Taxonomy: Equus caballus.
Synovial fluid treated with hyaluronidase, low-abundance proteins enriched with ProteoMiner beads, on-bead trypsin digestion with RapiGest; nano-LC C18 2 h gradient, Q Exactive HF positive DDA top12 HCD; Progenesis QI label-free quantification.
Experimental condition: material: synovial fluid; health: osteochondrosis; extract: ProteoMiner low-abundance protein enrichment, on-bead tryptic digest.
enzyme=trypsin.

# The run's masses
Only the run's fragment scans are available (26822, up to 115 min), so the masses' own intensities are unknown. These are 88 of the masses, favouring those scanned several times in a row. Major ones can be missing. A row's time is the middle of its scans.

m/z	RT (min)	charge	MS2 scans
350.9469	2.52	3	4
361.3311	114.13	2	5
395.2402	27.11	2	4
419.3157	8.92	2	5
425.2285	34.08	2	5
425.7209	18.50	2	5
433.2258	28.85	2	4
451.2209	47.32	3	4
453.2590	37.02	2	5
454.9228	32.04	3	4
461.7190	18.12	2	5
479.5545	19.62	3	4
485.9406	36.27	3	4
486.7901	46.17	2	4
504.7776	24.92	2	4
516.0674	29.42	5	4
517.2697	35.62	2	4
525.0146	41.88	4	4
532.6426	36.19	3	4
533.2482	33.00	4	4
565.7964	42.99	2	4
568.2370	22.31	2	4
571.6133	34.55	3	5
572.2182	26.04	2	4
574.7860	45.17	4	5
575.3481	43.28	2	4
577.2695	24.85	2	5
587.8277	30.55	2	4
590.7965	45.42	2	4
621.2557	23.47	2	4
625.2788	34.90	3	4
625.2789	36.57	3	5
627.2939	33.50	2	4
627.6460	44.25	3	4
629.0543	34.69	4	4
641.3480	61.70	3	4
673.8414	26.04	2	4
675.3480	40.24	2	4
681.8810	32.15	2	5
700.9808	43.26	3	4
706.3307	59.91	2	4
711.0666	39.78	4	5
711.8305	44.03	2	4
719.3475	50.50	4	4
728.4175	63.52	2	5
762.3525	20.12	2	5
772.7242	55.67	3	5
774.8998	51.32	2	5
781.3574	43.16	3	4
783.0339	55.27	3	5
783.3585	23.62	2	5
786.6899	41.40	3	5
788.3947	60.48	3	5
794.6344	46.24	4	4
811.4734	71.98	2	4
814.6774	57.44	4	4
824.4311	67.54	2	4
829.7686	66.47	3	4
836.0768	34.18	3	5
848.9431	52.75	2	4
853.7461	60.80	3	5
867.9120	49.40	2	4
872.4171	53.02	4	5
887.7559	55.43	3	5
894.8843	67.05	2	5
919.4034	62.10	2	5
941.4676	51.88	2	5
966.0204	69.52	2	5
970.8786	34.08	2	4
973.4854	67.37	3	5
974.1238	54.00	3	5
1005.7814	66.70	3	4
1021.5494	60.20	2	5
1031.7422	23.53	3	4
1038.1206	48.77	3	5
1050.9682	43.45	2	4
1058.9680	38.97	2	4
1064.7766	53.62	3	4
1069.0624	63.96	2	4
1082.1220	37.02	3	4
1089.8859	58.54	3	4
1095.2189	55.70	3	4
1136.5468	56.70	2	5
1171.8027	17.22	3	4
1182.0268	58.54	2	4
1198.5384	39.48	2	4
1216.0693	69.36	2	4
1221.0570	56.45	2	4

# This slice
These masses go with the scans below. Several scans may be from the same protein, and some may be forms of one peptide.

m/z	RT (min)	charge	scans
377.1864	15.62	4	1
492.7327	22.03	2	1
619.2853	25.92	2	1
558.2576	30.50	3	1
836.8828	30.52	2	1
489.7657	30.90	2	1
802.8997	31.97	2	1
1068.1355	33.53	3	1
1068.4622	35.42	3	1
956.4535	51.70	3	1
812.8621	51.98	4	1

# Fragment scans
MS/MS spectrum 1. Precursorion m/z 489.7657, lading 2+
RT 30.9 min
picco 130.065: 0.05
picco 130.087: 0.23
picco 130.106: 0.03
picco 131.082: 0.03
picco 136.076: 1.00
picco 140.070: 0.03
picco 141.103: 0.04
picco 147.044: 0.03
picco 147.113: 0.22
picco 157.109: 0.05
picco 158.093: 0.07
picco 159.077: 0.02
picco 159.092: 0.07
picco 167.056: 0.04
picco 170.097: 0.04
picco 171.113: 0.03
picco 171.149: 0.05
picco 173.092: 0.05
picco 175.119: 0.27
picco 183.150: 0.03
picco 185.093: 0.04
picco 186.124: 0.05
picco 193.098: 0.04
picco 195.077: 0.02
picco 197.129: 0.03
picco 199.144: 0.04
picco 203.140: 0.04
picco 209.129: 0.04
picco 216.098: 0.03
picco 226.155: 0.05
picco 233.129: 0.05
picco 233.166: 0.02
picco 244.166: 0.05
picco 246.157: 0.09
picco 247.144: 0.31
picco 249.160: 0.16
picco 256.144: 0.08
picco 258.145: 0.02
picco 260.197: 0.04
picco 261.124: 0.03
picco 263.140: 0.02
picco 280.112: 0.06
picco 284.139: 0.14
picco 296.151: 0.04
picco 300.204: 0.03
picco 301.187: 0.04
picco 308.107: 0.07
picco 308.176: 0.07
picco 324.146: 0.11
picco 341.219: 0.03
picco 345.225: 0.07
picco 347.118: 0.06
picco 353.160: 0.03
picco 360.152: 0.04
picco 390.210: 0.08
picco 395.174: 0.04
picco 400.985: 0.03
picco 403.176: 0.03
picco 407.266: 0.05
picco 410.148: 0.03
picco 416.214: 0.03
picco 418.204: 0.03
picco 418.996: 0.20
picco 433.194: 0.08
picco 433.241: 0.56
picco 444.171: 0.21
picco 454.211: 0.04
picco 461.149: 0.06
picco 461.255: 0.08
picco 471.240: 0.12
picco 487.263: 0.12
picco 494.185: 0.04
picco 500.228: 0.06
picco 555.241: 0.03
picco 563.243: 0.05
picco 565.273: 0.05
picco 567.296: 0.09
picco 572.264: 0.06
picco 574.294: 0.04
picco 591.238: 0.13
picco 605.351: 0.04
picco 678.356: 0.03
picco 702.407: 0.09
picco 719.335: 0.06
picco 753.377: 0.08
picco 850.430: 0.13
Peak assignments:
ion	m/z
y1	147.113
y2	260.197
y3	407.266
y4	567.296
y5	753.377
y6	850.430
b2	226.155
b4	572.264
b5	719.335
y1-NH3	130.087
b2-NH3	209.129
b4-NH3	555.241
immonium W	159.092
Best candidate: KPWC[+57.0215]FIK
Match confidence: 0.99
Competing matches: none

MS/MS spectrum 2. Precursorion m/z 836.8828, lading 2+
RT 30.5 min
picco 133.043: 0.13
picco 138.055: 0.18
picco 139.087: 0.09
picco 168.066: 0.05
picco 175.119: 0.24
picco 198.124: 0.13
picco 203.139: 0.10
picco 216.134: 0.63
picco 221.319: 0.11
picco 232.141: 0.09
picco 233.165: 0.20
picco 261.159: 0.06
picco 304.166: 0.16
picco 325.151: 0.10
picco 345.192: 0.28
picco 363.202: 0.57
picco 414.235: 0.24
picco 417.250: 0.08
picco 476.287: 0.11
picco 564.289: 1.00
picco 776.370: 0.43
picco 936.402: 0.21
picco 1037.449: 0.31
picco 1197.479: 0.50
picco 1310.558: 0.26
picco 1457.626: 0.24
Peak assignments:
ion	m/z
y1	175.119
y2	232.141
y5	564.289
y7	776.370
y8	936.402
y9	1037.449
y10	1197.479
y11	1310.558
y12	1457.626
b2	216.134
b3	363.202
b4	476.287
b2-H2O	198.124
b3-H2O	345.192
int FI-CO	233.165
int FI	261.159
immonium C(cam)	133.043
Best candidate: SKFIC[+57.0215]TC[+57.0215]PDGFQGR
Match confidence: 0.99
Competing matches: none

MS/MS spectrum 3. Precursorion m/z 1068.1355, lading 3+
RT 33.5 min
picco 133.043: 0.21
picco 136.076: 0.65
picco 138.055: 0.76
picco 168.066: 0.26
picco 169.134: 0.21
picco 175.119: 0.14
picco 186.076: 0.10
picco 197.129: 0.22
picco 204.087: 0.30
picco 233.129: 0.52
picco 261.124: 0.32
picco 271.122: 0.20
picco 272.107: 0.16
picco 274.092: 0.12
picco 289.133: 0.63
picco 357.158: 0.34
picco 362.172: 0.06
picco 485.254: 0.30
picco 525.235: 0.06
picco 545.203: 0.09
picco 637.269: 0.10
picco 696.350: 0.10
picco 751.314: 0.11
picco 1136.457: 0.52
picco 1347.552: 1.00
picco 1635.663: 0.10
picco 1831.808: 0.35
Peak assignments:
ion	m/z
y1	175.119
y6	637.269
y7	751.314
y10	1136.457
y12	1347.552
y14	1635.663
y16	1831.808
b2	261.124
b4	525.235
a2	233.129
int VP-CO	169.134
int VP	197.129
int C[+57.0215]K	289.133
int PVC[+57.0215]	357.158
int PYT	362.172
int PVC[+57.0215]K	485.254
int PVC[+57.0215]KPN	696.350
immonium C(cam)	133.043
immonium Y	136.076
Best candidate: YPYTGQDC[+57.0215]STVVPVC[+57.0215]KPNPC[+57.0215]QNGGTC[+57.0215]SR
Match confidence: 0.90
Competing matches: none

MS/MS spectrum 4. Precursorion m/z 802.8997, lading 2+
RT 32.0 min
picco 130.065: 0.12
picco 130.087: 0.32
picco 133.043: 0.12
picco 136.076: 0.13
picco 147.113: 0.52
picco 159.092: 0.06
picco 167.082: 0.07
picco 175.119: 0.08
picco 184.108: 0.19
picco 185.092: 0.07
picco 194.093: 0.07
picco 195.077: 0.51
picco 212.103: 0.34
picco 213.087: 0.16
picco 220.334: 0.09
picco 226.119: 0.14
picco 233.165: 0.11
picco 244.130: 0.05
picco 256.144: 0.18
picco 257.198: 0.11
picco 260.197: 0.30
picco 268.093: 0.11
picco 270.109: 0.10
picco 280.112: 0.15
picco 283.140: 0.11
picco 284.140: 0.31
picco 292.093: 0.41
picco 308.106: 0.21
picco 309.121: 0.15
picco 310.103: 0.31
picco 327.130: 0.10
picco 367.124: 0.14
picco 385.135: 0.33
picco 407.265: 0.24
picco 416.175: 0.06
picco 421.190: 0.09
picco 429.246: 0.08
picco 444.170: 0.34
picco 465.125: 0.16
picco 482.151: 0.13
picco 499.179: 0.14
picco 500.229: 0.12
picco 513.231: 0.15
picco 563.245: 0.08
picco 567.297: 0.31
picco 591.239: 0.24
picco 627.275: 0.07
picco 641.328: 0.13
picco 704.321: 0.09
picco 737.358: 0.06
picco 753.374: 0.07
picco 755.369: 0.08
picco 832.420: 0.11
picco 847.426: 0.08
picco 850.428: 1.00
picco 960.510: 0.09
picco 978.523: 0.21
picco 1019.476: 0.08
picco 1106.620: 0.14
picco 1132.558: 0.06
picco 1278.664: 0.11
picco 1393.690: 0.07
Relative to scan 1, this peptide measures about 626.27 Da heavier. Shared peaks include that scan's y1, y2, y3, y4, y5 and y6.
Peak assignments:
ion	m/z
y1	147.113
y2	260.197
y3	407.265
y4	567.297
y5	753.374
y6	850.428
y7	978.523
y8	1106.620
y10	1278.664
y11	1393.690
b2	212.103
b3	327.130
b5	499.179
b6	627.275
b7	755.369
y1-NH3	130.087
b2-H2O	194.093
b2-NH3	195.077
b3-H2O	309.121
b3-NH3	310.103
b4-NH3	367.124
b5-NH3	482.151
b7-H2O	737.358
a2	184.108
int PD-CO	185.092
int PD	213.087
int DK	244.130
int PW-CO	256.144
int KK	257.198
int PDG	270.109
int C[+57.0215]F-CO	280.112
int PW	284.140
int C[+57.0215]F	308.106
int PDGD	385.135
int DGDK	416.175
int C[+57.0215]FI	421.190
int GDKK	429.246
int PWC[+57.0215]	444.170
int PDGDK	513.231
int PWC[+57.0215]F	591.239
int PDGDKK	641.328
int PWC[+57.0215]FI	704.321
immonium C(cam)	133.043
immonium W	159.092
Best candidate: NPDGDKKPWC[+57.0215]FIK
Match confidence: 0.99
Competing matches: none

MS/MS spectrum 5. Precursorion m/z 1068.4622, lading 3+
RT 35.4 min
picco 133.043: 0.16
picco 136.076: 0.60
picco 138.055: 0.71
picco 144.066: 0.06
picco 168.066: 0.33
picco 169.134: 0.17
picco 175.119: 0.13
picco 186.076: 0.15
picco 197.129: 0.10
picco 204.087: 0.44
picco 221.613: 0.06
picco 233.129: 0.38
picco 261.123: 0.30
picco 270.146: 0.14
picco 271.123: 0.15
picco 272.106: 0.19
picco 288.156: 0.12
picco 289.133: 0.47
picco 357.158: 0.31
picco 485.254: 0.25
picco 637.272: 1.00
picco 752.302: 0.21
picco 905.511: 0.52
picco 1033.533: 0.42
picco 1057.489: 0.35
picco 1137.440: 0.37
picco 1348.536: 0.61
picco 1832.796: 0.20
Relative to scan 3, this peptide measures about 0.98 Da heavier. Shared peaks include scan 3's b2, y1 and y6. Moved by the same mass: scan 3's y7 to 752.302, y10 to 1137.440, y12 to 1348.536, y16 to 1832.796.
Peak assignments:
ion	m/z
y1	175.119
y6	637.272
y7	752.302
y10	1137.440
y12	1348.536
y16	1832.796
b2	261.123
y19-H2O++	1057.489
a2	233.129
int VP-CO	169.134
int VP	197.129
int STV-H2O	270.146
int STV	288.156
int C[+57.0215]K	289.133
int PVC[+57.0215]	357.158
int PVC[+57.0215]K	485.254
immonium C(cam)	133.043
immonium Y	136.076
Best candidate: YPYTGQDC[+57.0215]STVVPVC[+57.0215]KPNPC[+57.0215]QN[+0.9840]GGTC[+57.0215]SR
Match confidence: 0.90
Competing matches: none

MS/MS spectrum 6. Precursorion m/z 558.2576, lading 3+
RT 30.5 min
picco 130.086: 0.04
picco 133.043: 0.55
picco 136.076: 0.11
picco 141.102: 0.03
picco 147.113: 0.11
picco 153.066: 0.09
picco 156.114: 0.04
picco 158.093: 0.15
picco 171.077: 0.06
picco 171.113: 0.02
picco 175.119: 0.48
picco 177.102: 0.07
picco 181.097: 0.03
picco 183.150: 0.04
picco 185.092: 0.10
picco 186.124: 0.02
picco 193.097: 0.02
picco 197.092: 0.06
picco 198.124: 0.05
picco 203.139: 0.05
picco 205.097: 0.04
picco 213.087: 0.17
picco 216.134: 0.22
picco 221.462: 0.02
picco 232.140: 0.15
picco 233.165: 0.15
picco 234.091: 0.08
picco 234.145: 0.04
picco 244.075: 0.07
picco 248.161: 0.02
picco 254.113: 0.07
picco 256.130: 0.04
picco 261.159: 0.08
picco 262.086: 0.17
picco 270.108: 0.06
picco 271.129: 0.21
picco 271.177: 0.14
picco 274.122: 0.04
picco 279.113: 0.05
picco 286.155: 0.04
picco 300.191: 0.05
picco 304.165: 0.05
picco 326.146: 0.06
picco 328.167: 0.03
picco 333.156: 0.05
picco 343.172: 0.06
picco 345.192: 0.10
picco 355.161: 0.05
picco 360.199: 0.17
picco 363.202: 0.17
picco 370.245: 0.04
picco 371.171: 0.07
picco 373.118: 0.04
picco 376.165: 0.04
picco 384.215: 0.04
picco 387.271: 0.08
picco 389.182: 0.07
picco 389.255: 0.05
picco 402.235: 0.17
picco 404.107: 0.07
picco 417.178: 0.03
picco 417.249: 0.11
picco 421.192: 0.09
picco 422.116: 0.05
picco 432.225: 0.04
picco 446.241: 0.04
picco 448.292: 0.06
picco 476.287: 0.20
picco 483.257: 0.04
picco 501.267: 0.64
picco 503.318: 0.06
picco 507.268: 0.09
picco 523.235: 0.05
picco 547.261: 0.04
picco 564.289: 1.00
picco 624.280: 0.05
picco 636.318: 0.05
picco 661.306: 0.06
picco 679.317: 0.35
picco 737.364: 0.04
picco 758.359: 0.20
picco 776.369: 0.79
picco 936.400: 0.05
Same neutral mass as scan 2, at another charge and at about the same time. The peaks in common include that scan's b2, b3, b4, y1, y2, y5, y7 and y8.
Peak assignments:
ion	m/z
y1	175.119
y2	232.140
y3	360.199
y4	507.268
y5	564.289
y6	679.317
y7	776.369
y8	936.400
b2	216.134
b3	363.202
b4	476.287
b5	636.318
b6	737.364
y1-NH3	158.093
y3-NH3	343.172
y5-NH3	547.261
y6-H2O	661.306
y7-H2O	758.359
b2-H2O	198.124
b3-H2O	345.192
a4	448.292
int GF-CO	177.102
int PD-CO	185.092
int GF	205.097
int PD	213.087
int FI-CO	233.165
int C[+57.0215]T-CO	234.091
int C[+57.0215]T-H2O	244.075
int FI	261.159
int C[+57.0215]T	262.086
int PDG	270.108
int IC[+57.0215]	274.122
int GFQ	333.156
int C[+57.0215]PD	373.118
int KFI	389.255
int C[+57.0215]TC[+57.0215]-H2O	404.107
int PDGF	417.178
int FIC[+57.0215]	421.192
int C[+57.0215]TC[+57.0215]	422.116
immonium C(cam)	133.043
Best candidate: SKFIC[+57.0215]TC[+57.0215]PDGFQGR
Match confidence: 0.99
Competing matches: none

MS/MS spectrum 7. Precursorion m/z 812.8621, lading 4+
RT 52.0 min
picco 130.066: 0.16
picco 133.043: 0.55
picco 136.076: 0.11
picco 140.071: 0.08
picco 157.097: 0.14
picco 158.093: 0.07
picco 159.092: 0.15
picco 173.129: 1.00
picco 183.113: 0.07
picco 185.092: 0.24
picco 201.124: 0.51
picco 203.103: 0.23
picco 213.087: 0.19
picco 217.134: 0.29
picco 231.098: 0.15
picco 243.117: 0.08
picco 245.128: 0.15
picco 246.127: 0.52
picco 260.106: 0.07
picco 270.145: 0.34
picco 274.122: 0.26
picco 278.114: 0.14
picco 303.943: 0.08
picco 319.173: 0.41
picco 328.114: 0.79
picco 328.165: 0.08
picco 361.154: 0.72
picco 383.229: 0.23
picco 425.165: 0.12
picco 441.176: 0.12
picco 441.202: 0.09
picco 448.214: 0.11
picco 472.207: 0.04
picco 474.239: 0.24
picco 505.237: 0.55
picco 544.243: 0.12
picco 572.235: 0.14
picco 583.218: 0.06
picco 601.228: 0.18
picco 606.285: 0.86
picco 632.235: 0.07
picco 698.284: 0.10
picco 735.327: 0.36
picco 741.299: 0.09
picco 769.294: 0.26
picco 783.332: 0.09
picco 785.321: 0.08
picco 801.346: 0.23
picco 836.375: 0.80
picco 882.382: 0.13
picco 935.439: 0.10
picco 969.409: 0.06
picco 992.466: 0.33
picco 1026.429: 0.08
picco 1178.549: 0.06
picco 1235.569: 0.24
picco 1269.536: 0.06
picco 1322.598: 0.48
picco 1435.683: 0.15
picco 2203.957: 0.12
Peak assignments:
ion	m/z
y3	319.173
y4	448.214
y5	505.237
y6	606.285
y7	735.327
y8	836.375
y9	935.439
y10	992.466
y11	1178.549
y12	1235.569
y13	1322.598
y14	1435.683
y21	2203.957
b2	201.124
b3	361.154
b4	474.239
b7	801.346
y1-NH3	158.093
b2-H2O	183.113
b7-H2O	783.332
a2	173.129
int GV	157.097
int PS	185.092
int TE-CO	203.103
int PD	213.087
int PF-CO	217.134
int TE	231.098
int PF	245.128
int C[+57.0215]L-CO	246.127
int VC[+57.0215]	260.106
int C[+57.0215]L	274.122
int PDD	328.114
int PDDP	425.165
int LPDD	441.202
int PSGTE	472.207
int PDDPF	572.235
int PSGTEC[+57.0215]	632.235
immonium C(cam)	133.043
immonium W	159.092
Best candidate: TVC[+57.0215]LPDDPFPSGTEC[+57.0215]HISGWGVTETGEGSR
Match confidence: 0.99
Competing matches: none

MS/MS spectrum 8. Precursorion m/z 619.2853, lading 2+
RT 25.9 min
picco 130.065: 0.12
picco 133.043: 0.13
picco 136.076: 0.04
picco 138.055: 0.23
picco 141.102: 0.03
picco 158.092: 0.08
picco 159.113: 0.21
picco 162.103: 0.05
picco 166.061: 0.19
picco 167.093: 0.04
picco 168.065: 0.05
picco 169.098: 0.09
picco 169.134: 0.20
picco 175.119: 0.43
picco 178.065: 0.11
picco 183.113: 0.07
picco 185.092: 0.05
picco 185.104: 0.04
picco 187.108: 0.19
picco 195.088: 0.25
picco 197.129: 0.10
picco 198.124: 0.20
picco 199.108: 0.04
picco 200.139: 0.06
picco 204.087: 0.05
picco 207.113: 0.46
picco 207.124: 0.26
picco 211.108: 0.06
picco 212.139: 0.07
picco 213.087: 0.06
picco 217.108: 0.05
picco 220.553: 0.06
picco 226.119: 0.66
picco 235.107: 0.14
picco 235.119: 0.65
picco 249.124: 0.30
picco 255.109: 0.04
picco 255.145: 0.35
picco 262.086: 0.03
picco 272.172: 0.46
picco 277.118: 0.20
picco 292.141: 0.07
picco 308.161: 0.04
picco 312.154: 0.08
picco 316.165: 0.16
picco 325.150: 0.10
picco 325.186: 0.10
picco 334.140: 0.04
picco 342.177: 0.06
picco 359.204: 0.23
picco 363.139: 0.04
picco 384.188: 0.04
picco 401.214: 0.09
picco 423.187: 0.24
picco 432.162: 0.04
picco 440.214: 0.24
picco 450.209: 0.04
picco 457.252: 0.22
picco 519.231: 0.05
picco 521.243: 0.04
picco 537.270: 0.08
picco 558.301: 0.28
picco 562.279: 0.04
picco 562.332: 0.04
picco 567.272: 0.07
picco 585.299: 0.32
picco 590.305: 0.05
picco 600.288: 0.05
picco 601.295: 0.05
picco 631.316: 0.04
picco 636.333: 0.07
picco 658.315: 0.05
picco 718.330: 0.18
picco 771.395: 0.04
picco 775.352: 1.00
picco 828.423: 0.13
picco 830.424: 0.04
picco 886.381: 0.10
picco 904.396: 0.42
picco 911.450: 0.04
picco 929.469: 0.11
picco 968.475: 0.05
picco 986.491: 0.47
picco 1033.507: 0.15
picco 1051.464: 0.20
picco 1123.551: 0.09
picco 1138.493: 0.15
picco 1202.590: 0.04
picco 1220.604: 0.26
Peak assignments:
ion	m/z
y1	175.119
y2	272.172
y4	457.252
y5	558.301
y6	718.330
y7	775.352
y8	904.396
y9	1051.464
y10	1138.493
b2	187.108
y1-NH3	158.092
y2-NH3	255.145
y8-H2O	886.381
b2-H2O	169.098
b3-H2O	316.165
a2	159.113
int FEG	334.140
int TGQP	384.188
immonium C(cam)	133.043
Best candidate: VSFEGC[+57.0215]TGQPR
Match confidence: 0.99
Competing matches: none

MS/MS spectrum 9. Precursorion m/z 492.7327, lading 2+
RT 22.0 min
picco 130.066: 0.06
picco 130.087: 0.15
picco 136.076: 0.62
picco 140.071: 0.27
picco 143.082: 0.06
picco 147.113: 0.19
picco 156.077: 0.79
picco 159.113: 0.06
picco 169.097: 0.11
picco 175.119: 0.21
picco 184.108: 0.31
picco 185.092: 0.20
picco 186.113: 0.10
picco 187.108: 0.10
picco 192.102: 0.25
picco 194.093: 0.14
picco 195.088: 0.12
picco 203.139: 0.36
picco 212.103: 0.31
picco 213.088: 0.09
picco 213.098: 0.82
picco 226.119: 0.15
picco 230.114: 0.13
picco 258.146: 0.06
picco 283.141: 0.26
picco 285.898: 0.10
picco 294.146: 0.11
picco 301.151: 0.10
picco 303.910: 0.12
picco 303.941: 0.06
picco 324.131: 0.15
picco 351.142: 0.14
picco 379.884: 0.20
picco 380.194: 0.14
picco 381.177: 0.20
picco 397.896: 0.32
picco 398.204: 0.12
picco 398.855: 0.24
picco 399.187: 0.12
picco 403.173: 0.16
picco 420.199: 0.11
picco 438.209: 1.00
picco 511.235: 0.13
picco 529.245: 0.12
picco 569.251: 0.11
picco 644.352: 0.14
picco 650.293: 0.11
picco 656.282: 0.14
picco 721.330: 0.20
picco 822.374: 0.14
Peak assignments:
ion	m/z
y1	156.077
y2	213.098
y4	438.209
y5	569.251
y6	656.282
b2	230.114
y2-H2O	195.088
y3-NH3	324.131
y4-H2O	420.199
b2-H2O	212.103
b2-NH3	213.088
b4-H2O	398.204
b4-NH3	399.187
b5-H2O	529.245
int PQG	283.141
Best candidate: QTVSMPQGH
Match confidence: 0.99
Competing matches: none

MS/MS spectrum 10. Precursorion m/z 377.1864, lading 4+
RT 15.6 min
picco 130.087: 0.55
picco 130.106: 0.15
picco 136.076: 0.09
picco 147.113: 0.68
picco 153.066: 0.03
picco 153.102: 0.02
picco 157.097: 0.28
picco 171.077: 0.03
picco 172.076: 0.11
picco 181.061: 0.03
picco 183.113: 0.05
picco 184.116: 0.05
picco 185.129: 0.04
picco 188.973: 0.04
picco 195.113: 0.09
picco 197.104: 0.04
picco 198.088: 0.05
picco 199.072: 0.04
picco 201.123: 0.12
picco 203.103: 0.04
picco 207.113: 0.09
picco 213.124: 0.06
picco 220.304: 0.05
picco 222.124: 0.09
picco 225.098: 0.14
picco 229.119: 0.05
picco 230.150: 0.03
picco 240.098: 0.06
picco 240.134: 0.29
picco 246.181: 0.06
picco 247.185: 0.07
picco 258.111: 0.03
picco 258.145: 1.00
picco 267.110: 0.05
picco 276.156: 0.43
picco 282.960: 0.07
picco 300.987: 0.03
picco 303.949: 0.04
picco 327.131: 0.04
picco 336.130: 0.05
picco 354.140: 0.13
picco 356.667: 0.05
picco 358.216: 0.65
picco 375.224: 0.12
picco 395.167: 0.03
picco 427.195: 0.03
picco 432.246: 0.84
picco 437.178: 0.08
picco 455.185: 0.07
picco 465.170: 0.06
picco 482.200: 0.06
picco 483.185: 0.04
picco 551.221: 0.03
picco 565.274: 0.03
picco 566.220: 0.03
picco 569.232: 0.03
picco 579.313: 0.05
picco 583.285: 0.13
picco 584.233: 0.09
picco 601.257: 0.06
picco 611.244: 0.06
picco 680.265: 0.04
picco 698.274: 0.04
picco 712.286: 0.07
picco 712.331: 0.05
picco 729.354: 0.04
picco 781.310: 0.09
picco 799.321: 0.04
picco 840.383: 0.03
Peak assignments:
ion	m/z
y1	147.113
y2	276.156
y3	375.224
y4	432.246
y5	579.313
b2	230.150
b5	583.285
b6	712.331
b6++	356.667
b7	840.383
y1-NH3	130.087
y2-H2O	258.145
b2-NH3	213.124
b5-H2O	565.274
int GV	157.097
int SH-CO	197.104
int VE-CO	201.123
int SH	225.098
int VE	229.119
int EQ-H2O	240.098
int EQ	258.111
int HE	267.110
int ESH-H2O	336.130
int ESH	354.140
int HEQ	395.167
int SHEQ	482.200
int ESHE	483.185
Best candidate: KTESHEQSFGVEK
Match confidence: 0.99
Competing matches: none

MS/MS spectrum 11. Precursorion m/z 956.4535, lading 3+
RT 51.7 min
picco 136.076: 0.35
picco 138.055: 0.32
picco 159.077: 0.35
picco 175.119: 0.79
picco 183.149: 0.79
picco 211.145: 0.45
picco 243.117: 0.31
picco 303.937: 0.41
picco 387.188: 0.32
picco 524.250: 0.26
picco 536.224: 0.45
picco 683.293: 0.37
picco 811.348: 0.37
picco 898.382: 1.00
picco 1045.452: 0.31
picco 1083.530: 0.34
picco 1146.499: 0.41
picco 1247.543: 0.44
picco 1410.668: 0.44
Peak assignments:
ion	m/z
y1	175.119
y5	536.224
y6	683.293
y7	811.348
y8	898.382
y9	1045.452
y10	1146.499
y11	1247.543
b2	159.077
b4	387.188
b11	1083.530
b14	1410.668
int PL-CO	183.149
int PL	211.145
Best candidate: SALDVAGPKEDPTEPLTTFSQFGSC[+57.0215]GR
Match confidence: 0.90
Competing matches: none

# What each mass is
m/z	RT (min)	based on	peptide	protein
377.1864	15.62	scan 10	KTESHEQSFGVEK	HABP2
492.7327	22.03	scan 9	QTVSMPQGH	HABP2
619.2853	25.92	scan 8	VSFEGC[+57.0215]TGQPR	CDH1
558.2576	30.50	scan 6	SKFIC[+57.0215]TC[+57.0215]PDGFQGR	HABP2
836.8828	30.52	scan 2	SKFIC[+57.0215]TC[+57.0215]PDGFQGR	HABP2
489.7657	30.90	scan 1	KPWC[+57.0215]FIK	HABP2
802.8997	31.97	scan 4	NPDGDKKPWC[+57.0215]FIK	HABP2
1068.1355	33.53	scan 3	YPYTGQDC[+57.0215]STVVPVC[+57.0215]KPNPC[+57.0215]QNGGTC[+57.0215]SR	a variant or close relative of HABP2
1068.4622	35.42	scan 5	YPYTGQDC[+57.0215]STVVPVC[+57.0215]KPNPC[+57.0215]QN[+0.9840]GGTC[+57.0215]SR	a variant or close relative of HABP2
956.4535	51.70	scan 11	SALDVAGPKEDPTEPLTTFSQFGSC[+57.0215]GR	HABP2
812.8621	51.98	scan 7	TVC[+57.0215]LPDDPFPSGTEC[+57.0215]HISGWGVTETGEGSR	HABP2

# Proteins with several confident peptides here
- Scans 1, 2, 3, 4, 5, 6, 7, 9, 10 and 11: 8 peptides of Factor VII-activating protease (HABP2, A0A5F5PJC3) or of its close relatives.